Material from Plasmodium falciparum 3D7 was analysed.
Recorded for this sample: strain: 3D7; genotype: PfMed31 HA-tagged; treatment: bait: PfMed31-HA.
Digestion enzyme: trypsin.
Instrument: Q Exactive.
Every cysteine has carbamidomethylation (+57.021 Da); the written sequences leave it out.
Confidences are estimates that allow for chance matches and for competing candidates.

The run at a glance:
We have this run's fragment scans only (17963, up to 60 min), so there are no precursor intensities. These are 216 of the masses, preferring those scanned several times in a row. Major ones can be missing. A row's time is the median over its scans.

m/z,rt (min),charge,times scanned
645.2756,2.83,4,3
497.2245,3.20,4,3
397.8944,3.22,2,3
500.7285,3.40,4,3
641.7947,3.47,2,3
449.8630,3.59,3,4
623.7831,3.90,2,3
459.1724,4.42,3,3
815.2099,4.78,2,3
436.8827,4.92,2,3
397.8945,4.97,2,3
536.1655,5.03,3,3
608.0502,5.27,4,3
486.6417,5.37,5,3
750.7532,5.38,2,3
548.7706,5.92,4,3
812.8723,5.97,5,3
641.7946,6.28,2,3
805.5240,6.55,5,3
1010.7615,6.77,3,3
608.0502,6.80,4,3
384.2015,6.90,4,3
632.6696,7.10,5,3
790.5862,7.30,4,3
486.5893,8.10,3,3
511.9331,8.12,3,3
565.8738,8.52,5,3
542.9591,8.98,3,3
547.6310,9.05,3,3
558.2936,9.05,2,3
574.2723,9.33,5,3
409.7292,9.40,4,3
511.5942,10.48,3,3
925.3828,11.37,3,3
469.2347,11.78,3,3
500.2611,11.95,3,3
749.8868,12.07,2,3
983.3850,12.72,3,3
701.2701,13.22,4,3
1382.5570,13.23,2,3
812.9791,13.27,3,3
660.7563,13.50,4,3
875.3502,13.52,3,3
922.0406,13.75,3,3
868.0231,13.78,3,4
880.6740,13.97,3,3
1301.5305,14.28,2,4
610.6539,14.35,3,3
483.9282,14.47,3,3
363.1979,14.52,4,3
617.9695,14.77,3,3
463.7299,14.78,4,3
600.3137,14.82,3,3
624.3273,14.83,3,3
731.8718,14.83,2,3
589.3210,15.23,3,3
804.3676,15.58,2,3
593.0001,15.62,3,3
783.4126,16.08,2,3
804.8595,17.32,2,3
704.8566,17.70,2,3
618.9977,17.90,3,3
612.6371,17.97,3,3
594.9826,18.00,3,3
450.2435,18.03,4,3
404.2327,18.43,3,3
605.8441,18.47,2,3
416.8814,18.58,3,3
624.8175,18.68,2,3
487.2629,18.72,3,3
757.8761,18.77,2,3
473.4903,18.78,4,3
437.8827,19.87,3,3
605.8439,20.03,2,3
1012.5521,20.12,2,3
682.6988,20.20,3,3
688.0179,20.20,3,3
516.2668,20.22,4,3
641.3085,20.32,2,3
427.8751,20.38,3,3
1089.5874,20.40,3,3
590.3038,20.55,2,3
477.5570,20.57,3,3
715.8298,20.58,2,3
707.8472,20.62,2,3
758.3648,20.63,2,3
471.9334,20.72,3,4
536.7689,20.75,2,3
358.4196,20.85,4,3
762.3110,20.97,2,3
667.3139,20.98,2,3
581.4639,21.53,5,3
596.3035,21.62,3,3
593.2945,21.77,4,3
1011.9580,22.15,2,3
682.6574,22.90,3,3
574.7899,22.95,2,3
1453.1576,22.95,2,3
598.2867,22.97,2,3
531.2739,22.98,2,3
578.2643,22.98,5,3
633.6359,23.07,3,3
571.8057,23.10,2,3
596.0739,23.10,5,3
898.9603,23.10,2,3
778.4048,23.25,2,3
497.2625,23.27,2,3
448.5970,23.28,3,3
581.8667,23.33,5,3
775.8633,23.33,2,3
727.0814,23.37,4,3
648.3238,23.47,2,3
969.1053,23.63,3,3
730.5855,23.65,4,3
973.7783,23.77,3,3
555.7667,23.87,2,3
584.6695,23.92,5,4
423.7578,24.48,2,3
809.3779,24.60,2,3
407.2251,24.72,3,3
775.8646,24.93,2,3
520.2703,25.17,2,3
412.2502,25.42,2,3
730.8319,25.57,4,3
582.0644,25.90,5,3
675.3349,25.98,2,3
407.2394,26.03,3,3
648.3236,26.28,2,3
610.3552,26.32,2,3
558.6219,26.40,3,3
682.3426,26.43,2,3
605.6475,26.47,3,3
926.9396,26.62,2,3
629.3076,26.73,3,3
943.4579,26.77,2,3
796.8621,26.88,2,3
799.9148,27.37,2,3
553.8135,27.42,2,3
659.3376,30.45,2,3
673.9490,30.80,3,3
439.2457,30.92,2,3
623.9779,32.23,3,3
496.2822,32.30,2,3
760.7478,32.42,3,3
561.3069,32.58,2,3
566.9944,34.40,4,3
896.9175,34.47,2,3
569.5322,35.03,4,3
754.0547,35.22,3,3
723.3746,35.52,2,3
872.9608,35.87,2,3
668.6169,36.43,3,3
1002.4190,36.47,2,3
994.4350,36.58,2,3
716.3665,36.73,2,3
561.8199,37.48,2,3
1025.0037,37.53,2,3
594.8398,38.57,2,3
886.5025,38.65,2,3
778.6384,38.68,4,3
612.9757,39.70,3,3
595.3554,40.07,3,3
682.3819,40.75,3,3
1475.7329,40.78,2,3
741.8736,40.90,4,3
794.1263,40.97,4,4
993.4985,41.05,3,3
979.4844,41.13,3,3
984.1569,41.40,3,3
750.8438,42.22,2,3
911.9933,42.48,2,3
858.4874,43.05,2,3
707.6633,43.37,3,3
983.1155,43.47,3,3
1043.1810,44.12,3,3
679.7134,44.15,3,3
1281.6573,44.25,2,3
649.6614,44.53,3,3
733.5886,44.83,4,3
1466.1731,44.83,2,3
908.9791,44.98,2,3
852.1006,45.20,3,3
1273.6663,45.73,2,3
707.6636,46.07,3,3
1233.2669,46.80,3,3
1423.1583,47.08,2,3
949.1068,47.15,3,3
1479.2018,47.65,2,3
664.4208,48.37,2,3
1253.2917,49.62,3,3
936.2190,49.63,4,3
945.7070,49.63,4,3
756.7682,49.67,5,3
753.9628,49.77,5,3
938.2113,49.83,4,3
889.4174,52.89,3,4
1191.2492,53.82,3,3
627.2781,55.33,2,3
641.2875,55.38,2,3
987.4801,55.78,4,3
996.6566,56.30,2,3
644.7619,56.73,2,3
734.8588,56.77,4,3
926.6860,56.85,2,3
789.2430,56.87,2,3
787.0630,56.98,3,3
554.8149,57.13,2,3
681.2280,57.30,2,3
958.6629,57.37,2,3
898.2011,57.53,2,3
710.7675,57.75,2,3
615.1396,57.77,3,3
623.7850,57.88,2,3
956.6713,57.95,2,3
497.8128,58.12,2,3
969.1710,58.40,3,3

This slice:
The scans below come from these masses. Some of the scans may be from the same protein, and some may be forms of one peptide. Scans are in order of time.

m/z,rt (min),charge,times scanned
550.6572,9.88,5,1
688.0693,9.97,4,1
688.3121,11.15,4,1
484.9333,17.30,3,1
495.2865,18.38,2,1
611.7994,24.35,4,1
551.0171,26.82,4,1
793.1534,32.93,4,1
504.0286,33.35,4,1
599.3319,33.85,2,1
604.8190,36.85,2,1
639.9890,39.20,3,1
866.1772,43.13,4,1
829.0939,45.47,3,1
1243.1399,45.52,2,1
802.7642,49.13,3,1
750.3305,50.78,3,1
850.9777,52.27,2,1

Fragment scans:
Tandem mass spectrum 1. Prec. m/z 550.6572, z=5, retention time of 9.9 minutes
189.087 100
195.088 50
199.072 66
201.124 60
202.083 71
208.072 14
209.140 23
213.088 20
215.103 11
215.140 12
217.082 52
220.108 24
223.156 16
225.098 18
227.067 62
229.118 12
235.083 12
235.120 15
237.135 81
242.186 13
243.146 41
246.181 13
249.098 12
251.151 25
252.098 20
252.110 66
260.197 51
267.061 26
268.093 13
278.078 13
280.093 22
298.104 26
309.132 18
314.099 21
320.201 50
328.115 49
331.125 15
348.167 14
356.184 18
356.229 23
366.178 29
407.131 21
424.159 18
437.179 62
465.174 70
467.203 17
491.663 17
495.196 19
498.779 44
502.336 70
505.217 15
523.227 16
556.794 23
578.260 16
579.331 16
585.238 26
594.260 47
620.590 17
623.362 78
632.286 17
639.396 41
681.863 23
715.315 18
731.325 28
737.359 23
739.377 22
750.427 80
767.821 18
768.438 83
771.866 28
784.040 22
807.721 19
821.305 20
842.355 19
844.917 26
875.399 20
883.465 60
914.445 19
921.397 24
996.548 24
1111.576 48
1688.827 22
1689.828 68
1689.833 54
Sequence: NSEADNGHVHPDDHIDIDEHNKLK, probability 90%
Protein: Pescadillo homolog (PES, Q8IIS5)
Peak assignments:
m/z 768.438: y(6)
m/z 750.427: y(6)-H2O
m/z 202.083: b(2)
m/z 502.336: y(4)
m/z 465.174: internal HPDD
m/z 883.465: y(7)
m/z 260.197: y(2)
m/z 320.201: y(5)++
m/z 328.115: internal PDD
m/z 1111.576: y(9)
m/z 498.779: y(8)++
m/z 639.396: y(5)
m/z 366.178: internal DHI
m/z 585.238: b(16)+++
m/z 844.917: y(14)++
m/z 996.548: y(8)
m/z 356.229: internal NKL
m/z 1688.827: y(14)
m/z 314.099: b(3)-NH3
m/z 424.159: internal DNGH
m/z 309.132: internal NGH
m/z 578.260: internal PDDHI
m/z 331.125: b(3)
m/z 242.186: y(2)-H2O

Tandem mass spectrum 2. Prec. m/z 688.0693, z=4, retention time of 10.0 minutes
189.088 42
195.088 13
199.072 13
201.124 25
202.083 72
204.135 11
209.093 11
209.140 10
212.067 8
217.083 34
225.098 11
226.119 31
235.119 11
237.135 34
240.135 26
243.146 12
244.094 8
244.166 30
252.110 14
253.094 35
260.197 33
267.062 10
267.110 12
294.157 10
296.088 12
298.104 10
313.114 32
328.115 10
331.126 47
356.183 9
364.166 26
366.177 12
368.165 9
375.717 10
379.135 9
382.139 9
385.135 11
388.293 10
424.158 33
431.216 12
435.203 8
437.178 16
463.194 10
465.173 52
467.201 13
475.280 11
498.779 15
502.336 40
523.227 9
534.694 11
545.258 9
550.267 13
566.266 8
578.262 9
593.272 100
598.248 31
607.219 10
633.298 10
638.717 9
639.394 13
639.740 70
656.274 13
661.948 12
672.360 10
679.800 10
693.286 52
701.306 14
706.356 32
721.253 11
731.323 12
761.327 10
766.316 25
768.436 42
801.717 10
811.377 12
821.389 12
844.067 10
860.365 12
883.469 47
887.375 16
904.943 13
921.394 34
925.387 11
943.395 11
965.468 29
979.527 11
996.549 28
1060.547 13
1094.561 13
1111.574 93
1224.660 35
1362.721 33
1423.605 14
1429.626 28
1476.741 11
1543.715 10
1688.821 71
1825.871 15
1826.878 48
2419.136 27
Same neutral mass as scan 1, at another charge and at about the same time. Recurring here: scan 1's y(4), y(5), y(6), y(7), y(8), y(8)++, y(9) and y(14).
Sequence: NSEADNGHVHPDDHIDIDEHNKLK, probability 99%
Protein: Pescadillo homolog (PES, Q8IIS5)
Peak assignments:
m/z 1111.574: y(9)
m/z 202.083: b(2)
m/z 1688.821: y(14)
m/z 693.286: internal PDDHID
m/z 465.173: internal HPDD
m/z 331.126: b(3)
m/z 883.469: y(7)
m/z 768.436: y(6)
m/z 502.336: y(4)
m/z 1224.660: y(10)
m/z 424.158: internal DNGH
m/z 260.197: y(2)
m/z 313.114: b(3)-H2O
m/z 996.549: y(8)
m/z 2419.136: y(21)
m/z 498.779: y(8)++
m/z 1825.871: y(15)
m/z 639.394: y(5)
m/z 431.216: internal GHVH
m/z 366.177: internal DHI
m/z 1476.741: y(12)
m/z 979.527: y(8)-NH3
m/z 925.387: b(17)-NH3++
m/z 385.135: b(4)-NH3
m/z 672.360: y(11)-H2O++
m/z 375.717: y(6)-H2O++
m/z 294.157: internal GHV
m/z 328.115: internal PDD
m/z 388.293: y(3)
m/z 382.139: internal DEH
m/z 578.262: internal PDDHI

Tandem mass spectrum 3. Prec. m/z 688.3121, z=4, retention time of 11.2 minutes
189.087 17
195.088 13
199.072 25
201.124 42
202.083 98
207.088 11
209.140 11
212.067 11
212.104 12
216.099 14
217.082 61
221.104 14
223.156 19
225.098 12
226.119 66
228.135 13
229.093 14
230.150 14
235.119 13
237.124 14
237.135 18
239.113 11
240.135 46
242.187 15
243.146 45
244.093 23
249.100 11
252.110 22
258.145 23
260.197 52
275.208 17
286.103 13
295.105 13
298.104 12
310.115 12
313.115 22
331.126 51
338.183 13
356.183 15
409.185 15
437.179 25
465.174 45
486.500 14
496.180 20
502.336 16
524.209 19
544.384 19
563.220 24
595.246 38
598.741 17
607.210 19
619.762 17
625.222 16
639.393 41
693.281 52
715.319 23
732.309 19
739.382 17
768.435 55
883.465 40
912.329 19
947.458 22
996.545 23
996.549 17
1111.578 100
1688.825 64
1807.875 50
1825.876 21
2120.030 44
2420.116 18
Compared with scan 1, the neutral mass is about 0.97 Da heavier. Recurring here: that scan's y(2), y(4), y(5), y(6), y(7), y(8), y(9) and y(14).
Sequence: NSEADN[Deamidated]GHVHPDDHIDIDEHNKLK, probability 90%
Protein: Pescadillo homolog (PES, Q8IIS5)
Peak assignments:
m/z 1111.578: y(9)
m/z 202.083: b(2)
m/z 1688.825: y(14)
m/z 768.435: y(6)
m/z 260.197: y(2)
m/z 693.281: internal PDDHID
m/z 331.126: b(3)
m/z 1807.875: y(15)-H2O
m/z 465.174: internal HPDD
m/z 639.393: y(5)
m/z 883.465: y(7)
m/z 996.545: y(8)
m/z 313.115: b(3)-H2O
m/z 1825.876: y(15)
m/z 496.180: internal DEHN
m/z 2420.116: y(21)
m/z 502.336: y(4)
m/z 409.185: internal N[Deamidated]GHV
m/z 242.187: y(2)-H2O
m/z 310.115: internal N[Deamidated]GH

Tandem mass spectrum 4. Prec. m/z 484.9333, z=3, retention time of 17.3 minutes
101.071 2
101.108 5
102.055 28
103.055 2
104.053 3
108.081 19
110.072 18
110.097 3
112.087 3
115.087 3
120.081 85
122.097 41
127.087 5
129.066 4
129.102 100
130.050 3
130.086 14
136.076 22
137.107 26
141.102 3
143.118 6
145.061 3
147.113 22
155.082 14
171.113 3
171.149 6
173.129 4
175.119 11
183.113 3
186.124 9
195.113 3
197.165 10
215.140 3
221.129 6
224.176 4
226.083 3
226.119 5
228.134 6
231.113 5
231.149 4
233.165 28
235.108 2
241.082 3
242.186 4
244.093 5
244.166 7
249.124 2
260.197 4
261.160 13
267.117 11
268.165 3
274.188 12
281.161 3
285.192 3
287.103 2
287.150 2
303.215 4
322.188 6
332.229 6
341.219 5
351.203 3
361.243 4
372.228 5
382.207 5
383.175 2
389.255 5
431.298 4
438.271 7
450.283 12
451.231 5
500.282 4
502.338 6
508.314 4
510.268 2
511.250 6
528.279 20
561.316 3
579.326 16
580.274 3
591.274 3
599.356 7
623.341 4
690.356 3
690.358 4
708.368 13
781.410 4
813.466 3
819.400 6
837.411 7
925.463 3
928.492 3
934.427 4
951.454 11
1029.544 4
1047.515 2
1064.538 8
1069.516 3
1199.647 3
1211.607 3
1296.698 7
Sequence: KLFLNEEEFRK, probability 99%
Protein: Pescadillo homolog (PES, Q8IIS5)
Peak assignments:
m/z 129.102: y(1)-H2O
m/z 120.081: imm. F
m/z 102.055: imm. E
m/z 147.113: y(1)
m/z 579.326: y(4)
m/z 130.086: y(1)-NH3
m/z 708.368: y(5)
m/z 450.283: y(3)
m/z 951.454: y(7)
m/z 186.124: b(3)-H2O++
m/z 1064.538: y(8)
m/z 837.411: y(6)
m/z 599.356: b(5)-NH3
m/z 819.400: y(6)-H2O
m/z 502.338: b(4)
m/z 101.108: a(1)
m/z 372.228: b(3)-NH3
m/z 389.255: b(3)
m/z 690.358: y(5)-H2O
m/z 224.176: b(2)-H2O
m/z 934.427: y(7)-NH3
m/z 242.186: b(2)
m/z 303.215: y(2)
m/z 561.316: y(4)-H2O
m/z 1211.607: y(9)
m/z 281.161: y(4)-H2O++
m/z 112.087: imm. R-NH3
m/z 1047.515: y(8)-NH3

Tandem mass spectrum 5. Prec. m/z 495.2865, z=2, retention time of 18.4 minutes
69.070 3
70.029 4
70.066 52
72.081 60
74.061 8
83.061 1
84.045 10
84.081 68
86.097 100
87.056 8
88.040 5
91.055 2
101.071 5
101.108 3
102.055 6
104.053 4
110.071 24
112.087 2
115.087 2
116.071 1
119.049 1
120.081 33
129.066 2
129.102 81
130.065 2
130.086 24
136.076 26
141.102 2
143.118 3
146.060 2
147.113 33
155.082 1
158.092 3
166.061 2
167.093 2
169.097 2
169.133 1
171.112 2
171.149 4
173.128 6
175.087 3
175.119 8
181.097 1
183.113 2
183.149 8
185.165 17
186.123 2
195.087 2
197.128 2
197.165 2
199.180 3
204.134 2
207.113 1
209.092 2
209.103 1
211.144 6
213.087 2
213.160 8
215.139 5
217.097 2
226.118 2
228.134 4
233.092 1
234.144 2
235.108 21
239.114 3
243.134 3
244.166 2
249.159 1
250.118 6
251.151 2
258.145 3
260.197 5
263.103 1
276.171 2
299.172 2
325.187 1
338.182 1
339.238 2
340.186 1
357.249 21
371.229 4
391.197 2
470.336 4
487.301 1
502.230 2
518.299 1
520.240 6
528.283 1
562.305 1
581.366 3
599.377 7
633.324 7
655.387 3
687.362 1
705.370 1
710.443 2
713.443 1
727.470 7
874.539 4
Sequence: DFKEIPLK, probability 99%
Protein: Pescadillo homolog (PES, Q8IIS5)
Peak assignments:
m/z 86.097: imm. L/I
m/z 129.102: y(1)-H2O
m/z 84.081: imm. K-NH3
m/z 70.066: imm. P
m/z 120.081: imm. F
m/z 147.113: y(1)
m/z 130.086: y(1)-NH3
m/z 235.108: a(2)
m/z 357.249: y(3)
m/z 84.045: imm. E-H2O
m/z 183.149: internal IP-CO
m/z 727.470: y(6)
m/z 633.324: b(5)
m/z 599.377: y(5)
m/z 102.055: imm. E
m/z 211.144: internal IP
m/z 520.240: b(4)
m/z 215.139: internal EI-CO
m/z 260.197: y(2)
m/z 88.040: a(1)
m/z 874.539: y(7)
m/z 470.336: y(4)
m/z 371.229: internal KEI
m/z 243.134: internal EI
m/z 101.108: imm. K
m/z 581.366: y(5)-H2O
m/z 258.145: internal KE
m/z 276.171: internal FK
m/z 391.197: b(3)
m/z 502.230: b(4)-H2O
m/z 339.238: y(3)-H2O
m/z 710.443: y(6)-NH3
m/z 263.103: b(2)
m/z 518.299: internal FKEI
m/z 340.186: internal EIP

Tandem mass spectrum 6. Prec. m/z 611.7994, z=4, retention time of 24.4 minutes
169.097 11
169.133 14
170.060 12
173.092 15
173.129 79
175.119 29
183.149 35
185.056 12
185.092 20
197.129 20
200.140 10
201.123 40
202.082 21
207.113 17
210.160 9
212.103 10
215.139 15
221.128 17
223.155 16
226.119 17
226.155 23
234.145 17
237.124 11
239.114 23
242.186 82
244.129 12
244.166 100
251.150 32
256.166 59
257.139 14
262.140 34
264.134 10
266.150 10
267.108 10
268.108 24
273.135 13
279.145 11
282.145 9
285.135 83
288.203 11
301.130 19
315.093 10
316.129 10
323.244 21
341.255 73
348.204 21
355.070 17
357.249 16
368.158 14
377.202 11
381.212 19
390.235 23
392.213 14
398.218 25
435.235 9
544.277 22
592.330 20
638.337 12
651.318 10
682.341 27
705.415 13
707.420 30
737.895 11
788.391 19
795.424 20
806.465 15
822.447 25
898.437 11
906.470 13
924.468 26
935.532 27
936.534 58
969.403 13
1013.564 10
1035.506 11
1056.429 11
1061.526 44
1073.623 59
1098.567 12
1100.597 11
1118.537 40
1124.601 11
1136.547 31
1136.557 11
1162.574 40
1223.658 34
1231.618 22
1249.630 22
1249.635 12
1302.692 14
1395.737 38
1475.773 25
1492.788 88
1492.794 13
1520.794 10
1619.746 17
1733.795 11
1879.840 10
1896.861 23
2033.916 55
Sequence: ISPIHYDDNNITHEIYEKDK, probability 99%
Protein: Pescadillo homolog (PES, Q8IIS5)
Peak assignments:
m/z 173.129: a(2)
m/z 2033.916: y(16)
m/z 1061.526: y(8)
m/z 201.123: b(2)
m/z 1162.574: y(9)
m/z 262.140: y(2)
m/z 682.341: y(5)
m/z 924.468: y(7)
m/z 398.218: y(6)++
m/z 390.235: y(3)
m/z 1896.861: y(15)
m/z 348.204: internal PIH
m/z 795.424: y(6)
m/z 368.158: internal THE
m/z 638.337: y(10)++
m/z 244.129: y(2)-H2O
m/z 1733.795: y(14)
m/z 1879.840: y(15)-NH3
m/z 435.235: internal SPIH

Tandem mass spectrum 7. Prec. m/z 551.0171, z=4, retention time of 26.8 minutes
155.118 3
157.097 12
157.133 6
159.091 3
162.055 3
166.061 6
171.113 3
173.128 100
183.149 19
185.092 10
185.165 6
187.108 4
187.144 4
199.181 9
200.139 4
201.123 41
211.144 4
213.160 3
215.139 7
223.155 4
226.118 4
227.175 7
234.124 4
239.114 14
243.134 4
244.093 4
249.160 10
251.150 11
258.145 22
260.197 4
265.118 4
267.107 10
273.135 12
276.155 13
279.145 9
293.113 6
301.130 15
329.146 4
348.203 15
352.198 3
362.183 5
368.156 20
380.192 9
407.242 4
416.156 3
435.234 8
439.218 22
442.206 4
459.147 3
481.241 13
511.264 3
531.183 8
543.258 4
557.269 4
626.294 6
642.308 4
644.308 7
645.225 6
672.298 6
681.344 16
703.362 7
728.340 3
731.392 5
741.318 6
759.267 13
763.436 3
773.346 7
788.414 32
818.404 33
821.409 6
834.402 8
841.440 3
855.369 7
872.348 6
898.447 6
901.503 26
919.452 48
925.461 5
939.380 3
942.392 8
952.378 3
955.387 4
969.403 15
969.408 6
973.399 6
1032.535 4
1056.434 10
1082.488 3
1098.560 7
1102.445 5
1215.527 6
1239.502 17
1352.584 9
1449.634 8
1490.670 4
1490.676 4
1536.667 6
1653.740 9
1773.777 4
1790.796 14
Compared with scan 6, the neutral mass is about 243.13 Da lighter. Recurring here: scan 6's b(2). Shifted by that mass: that scan's y(5) to 439.218 (y(3) here), y(7) to 681.344 (y(5) here), y(8) to 818.404 (y(6) here), y(9) to 919.452 (y(7) here), y(14) to 1490.676 (y(12) here).
Sequence: ISPIHYDDNNITHEIYEK, probability 99%
Protein: Pescadillo homolog (PES, Q8IIS5)
Peak assignments:
m/z 173.128: a(2)
m/z 919.452: y(7)
m/z 201.123: b(2)
m/z 818.404: y(6)
m/z 258.145: y(2)-H2O
m/z 439.218: y(3)
m/z 368.156: internal THE
m/z 681.344: y(5)
m/z 348.203: internal PIH
m/z 1790.796: y(14)
m/z 481.241: internal ITHE
m/z 276.155: y(2)
m/z 380.192: internal HEI
m/z 1653.740: y(13)
m/z 531.183: internal HYDD
m/z 435.234: internal SPIH
m/z 626.294: internal PIHYD
m/z 741.318: internal PIHYDD
m/z 362.183: internal HEI-H2O
m/z 543.258: internal HEIY
m/z 1032.535: y(8)
m/z 1490.676: y(12)
m/z 1773.777: y(14)-NH3
m/z 416.156: internal HYD
m/z 352.198: internal ITH
m/z 459.147: internal DDNN
m/z 511.264: internal PIHY

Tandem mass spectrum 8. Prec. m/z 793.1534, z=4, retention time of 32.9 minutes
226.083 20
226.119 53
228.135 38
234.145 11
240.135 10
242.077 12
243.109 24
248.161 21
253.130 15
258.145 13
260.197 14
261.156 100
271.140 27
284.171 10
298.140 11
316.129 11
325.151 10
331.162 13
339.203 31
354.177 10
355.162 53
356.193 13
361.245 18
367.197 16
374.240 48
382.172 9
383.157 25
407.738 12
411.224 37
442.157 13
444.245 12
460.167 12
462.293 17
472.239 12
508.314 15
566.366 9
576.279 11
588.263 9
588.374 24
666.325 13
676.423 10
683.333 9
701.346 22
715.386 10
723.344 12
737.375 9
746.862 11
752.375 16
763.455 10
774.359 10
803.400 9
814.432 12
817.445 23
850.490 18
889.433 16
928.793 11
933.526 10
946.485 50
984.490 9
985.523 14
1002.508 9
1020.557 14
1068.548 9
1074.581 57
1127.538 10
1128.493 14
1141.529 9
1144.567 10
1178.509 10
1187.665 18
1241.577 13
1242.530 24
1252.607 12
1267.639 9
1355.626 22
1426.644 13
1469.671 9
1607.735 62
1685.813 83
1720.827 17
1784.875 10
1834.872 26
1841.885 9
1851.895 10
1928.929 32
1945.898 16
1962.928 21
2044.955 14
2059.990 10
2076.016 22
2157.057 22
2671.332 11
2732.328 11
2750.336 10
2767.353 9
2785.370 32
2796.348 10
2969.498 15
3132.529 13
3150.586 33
Sequence: QAALNNQLERENEDINQLKENDTILNK isolated at M+2, probability 90%
Protein: Pescadillo homolog (PES, Q8IIS5)
Peak assignments:
m/z 261.156: y(2)
m/z 1607.735: b(14)-H2O
m/z 1074.581: y(9)
m/z 946.485: y(8)
m/z 374.240: y(3)
m/z 271.140: b(3)
m/z 1834.872: b(16)-H2O
m/z 588.374: y(5)
m/z 817.445: y(7)
m/z 2076.016: b(18)-H2O
m/z 1962.928: b(17)-H2O
m/z 1187.665: y(10)
m/z 1720.827: b(15)-H2O
m/z 367.197: b(4)-NH3
m/z 253.130: b(3)-H2O
m/z 356.193: internal NQL
m/z 723.344: b(7)-NH3
m/z 460.167: internal ENDT
m/z 928.793: y(23)+++
m/z 746.862: b(13)-H2O++
m/z 715.386: y(12)++
m/z 2767.353: y(23)-NH3
m/z 1267.639: b(11)

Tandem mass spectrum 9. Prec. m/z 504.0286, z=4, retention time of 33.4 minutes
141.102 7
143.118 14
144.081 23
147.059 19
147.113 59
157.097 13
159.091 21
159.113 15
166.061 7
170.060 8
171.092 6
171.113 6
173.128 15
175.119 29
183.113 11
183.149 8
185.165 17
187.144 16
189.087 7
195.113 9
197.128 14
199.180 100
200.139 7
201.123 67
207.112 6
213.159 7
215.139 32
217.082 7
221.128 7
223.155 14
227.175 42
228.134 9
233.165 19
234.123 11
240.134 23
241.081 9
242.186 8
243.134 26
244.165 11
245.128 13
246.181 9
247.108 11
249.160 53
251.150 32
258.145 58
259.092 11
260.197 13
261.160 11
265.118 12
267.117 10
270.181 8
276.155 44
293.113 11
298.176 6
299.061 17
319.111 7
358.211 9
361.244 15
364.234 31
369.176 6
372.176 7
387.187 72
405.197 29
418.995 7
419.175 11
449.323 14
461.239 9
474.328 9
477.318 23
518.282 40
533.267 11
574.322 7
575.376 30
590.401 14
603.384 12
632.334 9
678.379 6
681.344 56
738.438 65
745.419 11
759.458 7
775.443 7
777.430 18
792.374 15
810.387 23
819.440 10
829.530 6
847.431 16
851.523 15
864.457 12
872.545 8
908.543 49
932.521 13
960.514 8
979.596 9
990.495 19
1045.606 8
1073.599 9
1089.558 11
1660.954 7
Sequence: IILHLKEDQLEYLEEK, probability 99%
Protein: Heat shock protein 90 (PF3D7_0708400, Q8IC05)
Peak assignments:
m/z 199.180: a(2)
m/z 387.187: y(3)-H2O
m/z 147.113: y(1)
m/z 258.145: y(2)-H2O
m/z 681.344: y(5)
m/z 276.155: y(2)
m/z 227.175: b(2)
m/z 518.282: y(4)
m/z 364.234: internal ILH
m/z 405.197: y(3)
m/z 810.387: y(6)
m/z 477.318: b(4)
m/z 792.374: y(6)-H2O
m/z 590.401: b(5)
m/z 449.323: a(4)
m/z 1073.599: b(9)-NH3
m/z 372.176: internal LEE
m/z 829.530: b(7)-H2O

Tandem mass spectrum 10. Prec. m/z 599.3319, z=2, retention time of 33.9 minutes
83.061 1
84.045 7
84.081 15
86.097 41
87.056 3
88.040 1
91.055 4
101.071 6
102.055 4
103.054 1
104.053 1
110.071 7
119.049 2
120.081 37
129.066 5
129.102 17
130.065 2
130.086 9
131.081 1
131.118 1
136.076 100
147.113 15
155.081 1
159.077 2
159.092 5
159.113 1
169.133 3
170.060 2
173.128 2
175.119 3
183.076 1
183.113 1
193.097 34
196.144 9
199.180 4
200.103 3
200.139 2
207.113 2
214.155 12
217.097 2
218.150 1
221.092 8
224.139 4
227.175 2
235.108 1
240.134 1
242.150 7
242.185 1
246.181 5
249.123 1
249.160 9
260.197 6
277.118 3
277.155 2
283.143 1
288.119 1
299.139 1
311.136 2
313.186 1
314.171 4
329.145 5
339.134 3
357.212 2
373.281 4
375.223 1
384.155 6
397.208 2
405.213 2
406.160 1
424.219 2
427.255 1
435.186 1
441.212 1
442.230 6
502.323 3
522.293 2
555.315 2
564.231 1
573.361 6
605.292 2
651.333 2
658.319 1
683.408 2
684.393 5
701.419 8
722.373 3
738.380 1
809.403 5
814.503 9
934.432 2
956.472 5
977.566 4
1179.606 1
Sequence: GYYLQAEILK, probability 99%
Protein: Pescadillo homolog (PES, Q8IIS5)
Peak assignments:
m/z 136.076: imm. Y
m/z 86.097: imm. L/I
m/z 193.097: a(2)
m/z 129.102: y(1)-H2O
m/z 84.081: imm. K-NH3
m/z 147.113: y(1)
m/z 214.155: internal LQ-CO
m/z 249.160: internal YL-CO
m/z 130.086: y(1)-NH3
m/z 814.503: y(7)
m/z 701.419: y(6)
m/z 221.092: b(2)
m/z 84.045: imm. E-H2O
m/z 242.150: internal LQ
m/z 260.197: y(2)
m/z 573.361: y(5)
m/z 442.230: internal LQAE
m/z 101.071: imm. Q
m/z 384.155: b(3)
m/z 684.393: y(6)-NH3
m/z 329.145: internal QAE
m/z 373.281: y(3)
m/z 314.171: internal AEI
m/z 977.566: y(8)
m/z 102.055: imm. E
m/z 199.180: internal IL-CO
m/z 200.103: internal QA
m/z 502.323: y(4)
m/z 277.155: internal YL
m/z 683.408: y(6)-H2O
m/z 227.175: internal IL
m/z 311.136: internal QAE-H2O
m/z 405.213: internal YLQ
m/z 313.186: internal LQA
m/z 242.185: y(2)-H2O
m/z 427.255: internal AEIL

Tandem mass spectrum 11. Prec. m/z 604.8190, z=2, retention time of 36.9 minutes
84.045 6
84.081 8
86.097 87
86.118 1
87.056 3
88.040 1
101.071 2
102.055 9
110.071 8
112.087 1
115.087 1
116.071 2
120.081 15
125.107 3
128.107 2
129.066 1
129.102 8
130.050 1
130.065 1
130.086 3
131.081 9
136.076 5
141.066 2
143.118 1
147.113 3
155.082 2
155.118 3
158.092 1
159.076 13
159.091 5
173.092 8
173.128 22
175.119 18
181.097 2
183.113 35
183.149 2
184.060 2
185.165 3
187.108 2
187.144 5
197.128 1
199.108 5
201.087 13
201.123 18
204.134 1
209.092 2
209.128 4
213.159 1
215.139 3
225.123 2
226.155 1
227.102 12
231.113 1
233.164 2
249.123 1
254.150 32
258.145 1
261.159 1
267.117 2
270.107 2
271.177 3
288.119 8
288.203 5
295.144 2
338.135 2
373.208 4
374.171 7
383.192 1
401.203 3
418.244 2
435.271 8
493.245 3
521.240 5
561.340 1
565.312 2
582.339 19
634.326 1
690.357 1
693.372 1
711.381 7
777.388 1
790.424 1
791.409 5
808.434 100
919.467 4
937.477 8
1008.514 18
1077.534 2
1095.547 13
Sequence: LSAEPEFFIR, probability 99%
Protein: Heat shock protein 90 (PF3D7_0708400, Q8IC05)
Peak assignments:
m/z 808.434: y(6)
m/z 86.097: imm. L/I
m/z 183.113: b(2)-H2O
m/z 254.150: b(3)-H2O
m/z 173.128: a(2)
m/z 582.339: y(4)
m/z 175.119: y(1)
m/z 201.123: b(2)
m/z 1008.514: y(8)
m/z 120.081: imm. F
m/z 1095.547: y(9)
m/z 201.087: internal AE
m/z 159.076: internal SA
m/z 227.102: internal EP
m/z 131.081: internal SA-CO
m/z 102.055: imm. E
m/z 937.477: y(7)
m/z 288.119: internal SAE
m/z 173.092: internal AE-CO
m/z 435.271: y(3)
m/z 711.381: y(5)
m/z 374.171: internal PEF
m/z 84.045: imm. E-H2O
m/z 199.108: internal EP-CO
m/z 288.203: y(2)
m/z 521.240: internal PEFF
m/z 791.409: y(6)-NH3
m/z 919.467: y(7)-H2O
m/z 373.208: a(4)
m/z 271.177: y(2)-NH3
m/z 401.203: b(4)
m/z 418.244: y(3)-NH3
m/z 1077.534: y(9)-H2O
m/z 295.144: internal FF
m/z 209.092: internal EP-H2O
m/z 270.107: internal SAE-H2O
m/z 141.066: internal SA-H2O
m/z 233.164: internal FI-CO
m/z 565.312: y(4)-NH3
m/z 790.424: y(6)-H2O
m/z 693.372: y(5)-H2O
m/z 112.087: imm. R-NH3
m/z 634.326: internal PEFFI
m/z 383.192: b(4)-H2O
m/z 158.092: y(1)-NH3
m/z 261.159: internal FI

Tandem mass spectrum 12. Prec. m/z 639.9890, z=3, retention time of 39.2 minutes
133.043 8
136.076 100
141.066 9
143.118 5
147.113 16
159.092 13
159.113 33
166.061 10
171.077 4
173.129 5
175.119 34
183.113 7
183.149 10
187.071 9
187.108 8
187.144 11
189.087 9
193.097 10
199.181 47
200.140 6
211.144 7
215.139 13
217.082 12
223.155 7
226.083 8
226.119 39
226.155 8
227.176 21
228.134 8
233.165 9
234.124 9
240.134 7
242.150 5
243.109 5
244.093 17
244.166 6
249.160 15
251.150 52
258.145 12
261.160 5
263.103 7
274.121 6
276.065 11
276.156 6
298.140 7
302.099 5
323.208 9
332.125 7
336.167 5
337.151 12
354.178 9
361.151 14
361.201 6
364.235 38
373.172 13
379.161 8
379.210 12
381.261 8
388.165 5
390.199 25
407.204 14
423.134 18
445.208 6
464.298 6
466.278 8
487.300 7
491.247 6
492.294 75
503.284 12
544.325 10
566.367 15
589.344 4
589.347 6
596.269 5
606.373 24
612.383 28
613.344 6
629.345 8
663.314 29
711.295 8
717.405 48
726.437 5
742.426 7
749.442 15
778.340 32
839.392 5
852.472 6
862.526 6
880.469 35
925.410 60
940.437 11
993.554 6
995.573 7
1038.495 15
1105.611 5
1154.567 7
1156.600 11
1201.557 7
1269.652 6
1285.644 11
Sequence: IHIQPQYIFDCLNEK, probability 99%
Protein: Pescadillo homolog (PES, Q8IIS5)
Peak assignments:
m/z 136.076: imm. Y
m/z 492.294: b(4)
m/z 925.410: y(7)
m/z 251.150: b(2)
m/z 717.405: b(6)
m/z 226.119: internal QP
m/z 364.235: b(3)
m/z 880.469: b(7)
m/z 778.340: y(6)
m/z 663.314: y(5)
m/z 390.199: y(3)
m/z 423.134: internal FDC
m/z 244.093: internal NE
m/z 147.113: y(1)
m/z 1038.495: y(8)
m/z 373.172: y(3)-NH3
m/z 503.284: y(4)
m/z 258.145: y(2)-H2O
m/z 379.210: internal HIQ
m/z 276.065: internal DC
m/z 354.178: internal QPQ
m/z 233.165: internal IF-CO
m/z 226.083: internal NE-H2O
m/z 228.134: internal LN
m/z 133.043: imm. C(cam)
m/z 1201.557: y(9)
m/z 223.155: a(2)
m/z 263.103: internal FD
m/z 993.554: b(8)
m/z 200.140: internal LN-CO
m/z 276.156: y(2)
m/z 464.298: a(4)
m/z 589.347: b(5)
m/z 852.472: a(7)
m/z 274.121: internal CL
m/z 261.160: internal IF
m/z 388.165: internal CLN
m/z 242.150: internal IQ

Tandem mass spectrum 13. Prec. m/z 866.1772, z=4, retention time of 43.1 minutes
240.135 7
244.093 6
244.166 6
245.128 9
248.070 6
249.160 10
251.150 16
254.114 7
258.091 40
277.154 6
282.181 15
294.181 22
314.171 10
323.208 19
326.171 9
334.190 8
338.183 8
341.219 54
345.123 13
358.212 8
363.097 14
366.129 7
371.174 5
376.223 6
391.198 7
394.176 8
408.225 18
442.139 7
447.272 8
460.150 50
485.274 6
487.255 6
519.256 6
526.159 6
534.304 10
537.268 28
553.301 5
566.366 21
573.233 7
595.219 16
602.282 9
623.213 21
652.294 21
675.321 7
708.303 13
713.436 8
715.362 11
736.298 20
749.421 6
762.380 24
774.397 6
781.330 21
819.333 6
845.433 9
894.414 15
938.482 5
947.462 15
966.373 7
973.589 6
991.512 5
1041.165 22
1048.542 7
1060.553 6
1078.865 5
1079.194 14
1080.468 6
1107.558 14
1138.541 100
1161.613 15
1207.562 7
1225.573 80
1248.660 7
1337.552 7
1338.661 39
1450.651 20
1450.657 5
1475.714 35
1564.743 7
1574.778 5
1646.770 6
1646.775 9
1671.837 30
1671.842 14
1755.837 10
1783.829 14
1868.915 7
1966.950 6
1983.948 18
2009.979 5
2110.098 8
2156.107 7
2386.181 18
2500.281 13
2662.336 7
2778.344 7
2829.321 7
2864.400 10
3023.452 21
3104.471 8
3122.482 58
Sequence: NILPCSDYLTEKENLPVHLSPFIEDENFK, probability 99%
Protein: Pescadillo homolog (PES, Q8IIS5)
Peak assignments:
m/z 1138.541: y(9)
m/z 1225.573: y(10)
m/z 341.219: b(3)
m/z 460.150: internal PCSD
m/z 258.091: internal PC
m/z 1338.661: y(11)
m/z 1475.714: y(12)
m/z 1671.837: y(14)
m/z 537.268: y(4)
m/z 762.380: y(19)+++
m/z 1041.165: y(26)+++
m/z 294.181: y(2)
m/z 781.330: y(6)
m/z 623.213: internal PCSDY
m/z 652.294: y(5)
m/z 736.298: internal PCSDYL
m/z 323.208: b(3)-H2O
m/z 408.225: y(3)
m/z 2386.181: y(20)
m/z 251.150: internal HL
m/z 894.414: y(7)
m/z 363.097: internal CSD
m/z 1079.194: y(27)+++ M+1
m/z 345.123: internal PCS
m/z 2864.400: y(24)
m/z 534.304: internal PVHLS
m/z 602.282: internal PFIED
m/z 245.128: internal PF
m/z 334.190: internal PVH
m/z 447.272: internal LPVH
m/z 3104.471: y(26)-NH3
m/z 358.212: internal PFI
m/z 338.183: internal HLS
m/z 1207.562: y(10)-H2O
m/z 2662.336: y(22)
m/z 2156.107: y(18)
m/z 366.129: internal SDY
m/z 391.198: y(3)-NH3
m/z 526.159: internal CSDY
m/z 485.274: internal KENL
m/z 244.093: internal EN
m/z 277.154: y(2)-NH3
m/z 248.070: internal CS
m/z 487.255: internal PFIE
m/z 519.256: y(4)-H2O
m/z 2009.979: y(17)-H2O
m/z 1574.778: y(13)
m/z 371.174: internal LPC
m/z 1078.865: y(27)+++

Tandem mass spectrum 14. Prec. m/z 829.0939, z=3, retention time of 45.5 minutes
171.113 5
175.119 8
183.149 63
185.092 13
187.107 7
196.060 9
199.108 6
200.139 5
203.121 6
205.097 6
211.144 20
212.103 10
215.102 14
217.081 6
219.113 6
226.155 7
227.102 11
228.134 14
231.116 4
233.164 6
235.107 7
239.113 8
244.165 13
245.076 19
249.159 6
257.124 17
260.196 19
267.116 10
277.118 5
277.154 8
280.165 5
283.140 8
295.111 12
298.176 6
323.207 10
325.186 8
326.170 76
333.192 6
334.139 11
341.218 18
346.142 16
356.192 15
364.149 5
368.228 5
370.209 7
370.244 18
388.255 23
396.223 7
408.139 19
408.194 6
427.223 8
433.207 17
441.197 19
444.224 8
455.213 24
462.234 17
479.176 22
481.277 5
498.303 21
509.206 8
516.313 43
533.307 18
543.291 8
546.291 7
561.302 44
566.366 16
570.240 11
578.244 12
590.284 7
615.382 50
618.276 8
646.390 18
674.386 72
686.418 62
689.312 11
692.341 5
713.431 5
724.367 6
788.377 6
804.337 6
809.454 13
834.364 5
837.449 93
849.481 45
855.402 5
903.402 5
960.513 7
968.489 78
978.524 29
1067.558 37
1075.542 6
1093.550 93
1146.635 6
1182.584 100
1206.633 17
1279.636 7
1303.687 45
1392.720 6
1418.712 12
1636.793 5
Sequence: KGFEVIYMVDPIDEYAVQQLK, probability 99%
Protein: Heat shock protein 90 (PF3D7_0708400, Q8IC05)
Peak assignments:
m/z 1182.584: b(10)
m/z 1093.550: y(9)
m/z 837.449: b(7)
m/z 968.489: b(8)
m/z 326.170: internal DPI
m/z 674.386: b(6)
m/z 183.149: internal PI-CO
m/z 686.418: y(6)
m/z 615.382: y(5)
m/z 1303.687: y(11)
m/z 849.481: y(7)
m/z 561.302: b(5)
m/z 516.313: y(4)
m/z 1067.558: b(9)
m/z 978.524: y(8)
m/z 455.213: internal PIDE
m/z 388.255: y(3)
m/z 479.176: internal DEYA
m/z 498.303: y(4)-H2O
m/z 211.144: internal PI
m/z 441.197: internal DPID
m/z 408.139: internal DEY
m/z 245.076: internal DE
m/z 260.196: y(2)
m/z 533.307: a(5)
m/z 370.244: y(3)-H2O
m/z 646.390: a(6)
m/z 433.207: internal GFEV
m/z 257.124: internal QQ
m/z 1206.633: y(10)
m/z 462.234: b(4)
m/z 346.142: internal MVD
m/z 356.192: internal VQQ
m/z 228.134: internal VQ
m/z 215.102: internal VD
m/z 809.454: a(7)
m/z 1418.712: y(12)
m/z 295.111: internal YM
m/z 689.312: internal PIDEYA
m/z 334.139: internal GFE
m/z 267.116: internal YM-CO
m/z 509.206: internal YMVD
m/z 277.154: internal IY
m/z 618.276: internal PIDEY
m/z 444.224: b(4)-H2O
m/z 543.291: b(5)-H2O
m/z 235.107: internal YA
m/z 370.209: internal QQL
m/z 960.513: y(8)-H2O
m/z 1279.636: b(11)
m/z 187.107: internal VD-CO
m/z 249.159: internal IY-CO
m/z 217.081: internal DE-CO
m/z 203.121: internal MV-CO
m/z 205.097: internal GF
m/z 408.194: internal IYM
m/z 1392.720: b(12)
m/z 333.192: b(3)
m/z 1075.542: y(9)-H2O
m/z 277.118: internal FE
m/z 200.139: internal VQ-CO
m/z 364.149: internal EYA
m/z 1636.793: b(14)
m/z 171.113: internal AV
m/z 231.116: internal MV

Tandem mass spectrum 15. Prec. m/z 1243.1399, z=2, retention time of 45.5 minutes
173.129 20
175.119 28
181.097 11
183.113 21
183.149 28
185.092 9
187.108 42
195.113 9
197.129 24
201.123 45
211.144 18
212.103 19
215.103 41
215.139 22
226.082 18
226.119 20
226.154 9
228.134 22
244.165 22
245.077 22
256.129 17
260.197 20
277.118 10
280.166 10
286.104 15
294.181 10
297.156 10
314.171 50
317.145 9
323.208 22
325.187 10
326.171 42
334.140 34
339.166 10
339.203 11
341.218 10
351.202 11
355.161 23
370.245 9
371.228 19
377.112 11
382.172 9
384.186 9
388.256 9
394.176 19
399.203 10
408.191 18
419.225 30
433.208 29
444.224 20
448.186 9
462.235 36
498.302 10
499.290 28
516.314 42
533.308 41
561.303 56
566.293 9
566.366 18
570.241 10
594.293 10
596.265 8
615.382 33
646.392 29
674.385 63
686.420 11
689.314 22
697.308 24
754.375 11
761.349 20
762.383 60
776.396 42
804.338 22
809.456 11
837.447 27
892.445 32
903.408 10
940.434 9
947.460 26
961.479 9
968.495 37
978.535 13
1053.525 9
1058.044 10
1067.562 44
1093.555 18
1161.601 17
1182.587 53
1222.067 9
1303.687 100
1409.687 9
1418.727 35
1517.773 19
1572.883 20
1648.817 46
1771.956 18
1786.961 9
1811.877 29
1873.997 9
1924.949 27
Same neutral mass as scan 14, at another charge and at about the same time. The peaks in common include that scan's y(3), y(4), y(5), y(6), y(8), y(9), y(11) and y(12).
Sequence: KGFEVIYMVDPIDEYAVQQLK, probability 99%
Protein: Heat shock protein 90 (PF3D7_0708400, Q8IC05)
Peak assignments:
m/z 1303.687: y(11)
m/z 674.385: b(6)
m/z 561.303: b(5)
m/z 1182.587: b(10)
m/z 1648.817: y(14)
m/z 1067.562: b(9)
m/z 516.314: y(4)
m/z 326.171: internal DPI
m/z 533.308: a(5)
m/z 968.495: b(8)
m/z 462.235: b(4)
m/z 1418.727: y(12)
m/z 334.140: internal GFE
m/z 615.382: y(5)
m/z 1811.877: y(15)
m/z 433.208: internal GFEV
m/z 646.392: a(6)
m/z 499.290: y(4)-NH3
m/z 1924.949: y(16)
m/z 837.447: b(7)
m/z 689.314: internal PIDEYA
m/z 260.197: y(2)
m/z 444.224: b(4)-H2O
m/z 1517.773: y(13)
m/z 371.228: y(3)-NH3
m/z 1093.555: y(9)
m/z 978.535: y(8)
m/z 754.375: b(13)++
m/z 686.420: y(6)
m/z 809.456: a(7)
m/z 498.302: y(4)-H2O
m/z 388.256: y(3)
m/z 370.245: y(3)-H2O

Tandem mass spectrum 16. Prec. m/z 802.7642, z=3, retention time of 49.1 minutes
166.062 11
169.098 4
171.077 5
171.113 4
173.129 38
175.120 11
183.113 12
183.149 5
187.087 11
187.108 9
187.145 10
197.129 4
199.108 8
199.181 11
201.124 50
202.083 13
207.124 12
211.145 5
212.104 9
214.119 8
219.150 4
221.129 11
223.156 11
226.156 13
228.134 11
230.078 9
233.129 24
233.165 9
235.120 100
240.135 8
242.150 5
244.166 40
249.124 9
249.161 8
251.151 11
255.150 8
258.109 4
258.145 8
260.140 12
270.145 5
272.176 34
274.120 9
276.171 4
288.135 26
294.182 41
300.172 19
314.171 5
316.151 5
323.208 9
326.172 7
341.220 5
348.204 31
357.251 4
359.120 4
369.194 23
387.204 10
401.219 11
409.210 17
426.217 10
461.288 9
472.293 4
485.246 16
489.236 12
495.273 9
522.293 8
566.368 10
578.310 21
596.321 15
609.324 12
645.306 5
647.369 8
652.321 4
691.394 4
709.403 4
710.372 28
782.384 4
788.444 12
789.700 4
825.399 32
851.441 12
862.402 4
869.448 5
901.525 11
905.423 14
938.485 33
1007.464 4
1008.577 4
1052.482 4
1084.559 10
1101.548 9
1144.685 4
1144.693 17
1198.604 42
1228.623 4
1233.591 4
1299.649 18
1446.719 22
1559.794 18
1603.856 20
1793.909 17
Sequence: VTWIIPHIFTPYLDTSIDFK, probability 99%
Protein: Pescadillo homolog (PES, Q8IIS5)
Peak assignments:
m/z 201.124: b(2)
m/z 1198.604: y(10)
m/z 294.182: y(2)
m/z 173.129: a(2)
m/z 938.485: y(8)
m/z 825.399: y(7)
m/z 348.204: internal IPH
m/z 710.372: y(6)
m/z 369.194: b(3)-H2O
m/z 1446.719: y(12)
m/z 1559.794: y(13)
m/z 1299.649: y(11)
m/z 1793.909: y(15)
m/z 409.210: y(3)
m/z 596.321: internal PHIFT
m/z 183.113: b(2)-H2O
m/z 609.324: y(5)
m/z 489.236: internal PYLD
m/z 401.219: internal TWI
m/z 387.204: b(3)
m/z 495.273: internal PHIF
m/z 461.288: internal IIPH
m/z 1101.548: y(9)
m/z 522.293: y(4)
m/z 316.151: internal SID
m/z 276.171: y(2)-H2O

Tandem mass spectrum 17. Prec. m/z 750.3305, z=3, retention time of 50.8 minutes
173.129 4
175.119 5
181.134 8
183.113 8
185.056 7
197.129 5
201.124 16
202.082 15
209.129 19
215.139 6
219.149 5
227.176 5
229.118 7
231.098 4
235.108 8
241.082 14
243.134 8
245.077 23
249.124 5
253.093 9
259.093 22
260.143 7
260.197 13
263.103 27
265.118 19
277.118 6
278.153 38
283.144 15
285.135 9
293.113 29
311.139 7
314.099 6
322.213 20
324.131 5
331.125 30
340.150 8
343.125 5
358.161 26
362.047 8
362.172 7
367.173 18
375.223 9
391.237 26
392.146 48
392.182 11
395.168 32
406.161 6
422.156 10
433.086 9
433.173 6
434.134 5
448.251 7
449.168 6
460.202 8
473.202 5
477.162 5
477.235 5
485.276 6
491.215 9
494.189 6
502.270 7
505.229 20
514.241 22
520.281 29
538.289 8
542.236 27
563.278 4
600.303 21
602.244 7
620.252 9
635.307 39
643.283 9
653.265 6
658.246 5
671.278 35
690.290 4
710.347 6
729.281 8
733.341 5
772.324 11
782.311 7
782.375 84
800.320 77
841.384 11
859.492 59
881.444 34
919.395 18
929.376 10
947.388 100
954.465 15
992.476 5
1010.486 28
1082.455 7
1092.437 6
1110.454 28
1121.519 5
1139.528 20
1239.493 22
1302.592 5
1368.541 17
Sequence: AADHFEEFYEEVFDELMK, probability 99%
Protein: Splicing factor U2AF small subunit, putative (PF3D7_1119300, Q8IIH4)
Peak assignments:
m/z 947.388: b(8)
m/z 782.375: y(6)
m/z 800.320: b(7)
m/z 392.146: internal FDE
m/z 635.307: y(5)
m/z 278.153: y(2)
m/z 671.278: b(6)
m/z 881.444: y(7)
m/z 395.168: b(4)
m/z 520.281: y(4)
m/z 293.113: internal YE
m/z 1010.486: y(8)
m/z 1110.454: b(9)
m/z 263.103: internal FD
m/z 542.236: b(5)
m/z 358.161: internal EEV
m/z 391.237: y(3)
m/z 245.077: internal DE
m/z 259.093: internal EE
m/z 514.241: a(5)
m/z 1239.493: b(10)
m/z 505.229: internal EEVF
m/z 1139.528: y(9)
m/z 265.118: internal YE-CO
m/z 919.395: y(14)-NH3++
m/z 367.173: a(4)
m/z 1368.541: b(11)
m/z 201.124: internal EV-CO
m/z 283.144: internal FY-CO
m/z 241.082: internal EE-H2O
m/z 772.324: a(7)
m/z 422.156: internal YEE
m/z 929.376: b(8)-H2O
m/z 491.215: internal EVFD
m/z 285.135: internal HF
m/z 620.252: b(10)++
m/z 253.093: internal DH
m/z 643.283: y(10)-NH3++
m/z 243.134: internal EL
m/z 235.108: internal FD-CO
m/z 340.150: internal EEV-H2O
m/z 311.139: internal FY
m/z 782.311: b(7)-H2O
m/z 502.270: y(4)-H2O
m/z 1082.455: a(9)
m/z 229.118: internal EV
m/z 362.172: internal VFD
m/z 260.143: y(2)-H2O
m/z 406.161: internal FEE
m/z 277.118: internal FE
m/z 215.139: internal EL-CO
m/z 1092.437: b(9)-H2O
m/z 653.265: b(6)-H2O
m/z 992.476: y(8)-H2O
m/z 1302.592: y(10)
m/z 324.131: internal ADH
m/z 1121.519: y(9)-H2O
m/z 249.124: internal FE-CO
m/z 231.098: internal EE-CO

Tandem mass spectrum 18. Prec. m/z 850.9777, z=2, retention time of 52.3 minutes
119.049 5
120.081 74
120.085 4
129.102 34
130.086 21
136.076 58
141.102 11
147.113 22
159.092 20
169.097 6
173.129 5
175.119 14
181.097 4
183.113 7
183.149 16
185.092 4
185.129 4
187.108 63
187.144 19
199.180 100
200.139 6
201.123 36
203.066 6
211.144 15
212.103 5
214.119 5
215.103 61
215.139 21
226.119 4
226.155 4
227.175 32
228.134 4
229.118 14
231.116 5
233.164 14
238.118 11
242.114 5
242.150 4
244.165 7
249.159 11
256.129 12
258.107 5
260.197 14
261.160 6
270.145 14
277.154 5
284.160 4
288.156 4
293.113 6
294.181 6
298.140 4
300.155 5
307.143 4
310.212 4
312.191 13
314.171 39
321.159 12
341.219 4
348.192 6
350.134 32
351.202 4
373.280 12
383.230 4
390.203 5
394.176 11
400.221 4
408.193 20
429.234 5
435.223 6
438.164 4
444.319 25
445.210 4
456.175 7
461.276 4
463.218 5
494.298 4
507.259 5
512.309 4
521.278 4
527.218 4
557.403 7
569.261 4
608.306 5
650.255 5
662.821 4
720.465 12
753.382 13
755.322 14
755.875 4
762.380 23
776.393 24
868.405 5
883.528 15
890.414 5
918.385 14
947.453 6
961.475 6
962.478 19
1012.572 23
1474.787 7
Sequence: LISDFIEYYIALLK, probability 99%
Protein: Pescadillo homolog (PES, Q8IIS5)
Peak assignments:
m/z 199.180: a(2)
m/z 120.081: imm. F
m/z 136.076: imm. Y
m/z 129.102: y(1)-H2O
m/z 350.134: internal SDF
m/z 227.175: b(2)
m/z 444.319: y(4)
m/z 1012.572: y(8)
m/z 147.113: y(1)
m/z 130.086: y(1)-NH3
m/z 883.528: y(7)
m/z 260.197: y(2)
m/z 720.465: y(6)
m/z 373.280: y(3)
m/z 1474.787: y(12)
m/z 456.175: internal EYY
m/z 557.403: y(5)
m/z 348.192: internal YIA
m/z 463.218: internal ISDF
m/z 429.234: b(4)
m/z 390.203: internal FIE
m/z 569.261: internal IEYY
m/z 461.276: internal YIAL
m/z 438.164: internal EYY-H2O

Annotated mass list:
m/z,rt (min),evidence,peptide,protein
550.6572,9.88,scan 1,NSEADNGHVHPDDHIDIDEHNKLK,PES
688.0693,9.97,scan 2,NSEADNGHVHPDDHIDIDEHNKLK,PES
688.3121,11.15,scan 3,NSEADN[Deamidated]GHVHPDDHIDIDEHNKLK,PES
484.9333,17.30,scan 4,KLFLNEEEFRK,PES
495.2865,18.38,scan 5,DFKEIPLK,PES
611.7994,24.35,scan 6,ISPIHYDDNNITHEIYEKDK,PES
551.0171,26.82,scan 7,ISPIHYDDNNITHEIYEK,PES
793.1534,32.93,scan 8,QAALNNQLERENEDINQLKENDTILNK isolated at M+2,PES
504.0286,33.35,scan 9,IILHLKEDQLEYLEEK,Heat shock protein 90 (Q8IC05)
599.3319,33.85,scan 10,GYYLQAEILK,PES
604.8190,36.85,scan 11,LSAEPEFFIR,Heat shock protein 90 (Q8IC05)
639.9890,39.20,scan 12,IHIQPQYIFDCLNEK,PES
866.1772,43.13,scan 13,NILPCSDYLTEKENLPVHLSPFIEDENFK,PES
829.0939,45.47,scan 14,KGFEVIYMVDPIDEYAVQQLK,Heat shock protein 90 (Q8IC05)
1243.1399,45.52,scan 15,KGFEVIYMVDPIDEYAVQQLK,Heat shock protein 90 (Q8IC05)
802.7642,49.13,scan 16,VTWIIPHIFTPYLDTSIDFK,PES
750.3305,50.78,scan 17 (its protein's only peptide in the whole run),AADHFEEFYEEVFDELMK,"Splicing factor U2AF small subunit, putative (Q8IIH4) (rests on one peptide)"
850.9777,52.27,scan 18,LISDFIEYYIALLK,PES

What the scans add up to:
- Scans 1, 2, 3, 4, 5, 6, 7, 8, 10, 12, 13, 16 and 18: 11 peptides of Pescadillo homolog (PES, Q8IIS5). These scans cover residues 27-37, 48-55, 192-201, 204-237, 357-380, 416-435, 450-493 and 555-581 of its 643 residues.
- Scans 9, 11, 14 and 15: 3 peptides of Heat shock protein 90 (PF3D7_0708400, Q8IC05). These scans cover residues 56-65, 173-188 and 533-553 of its 745 residues.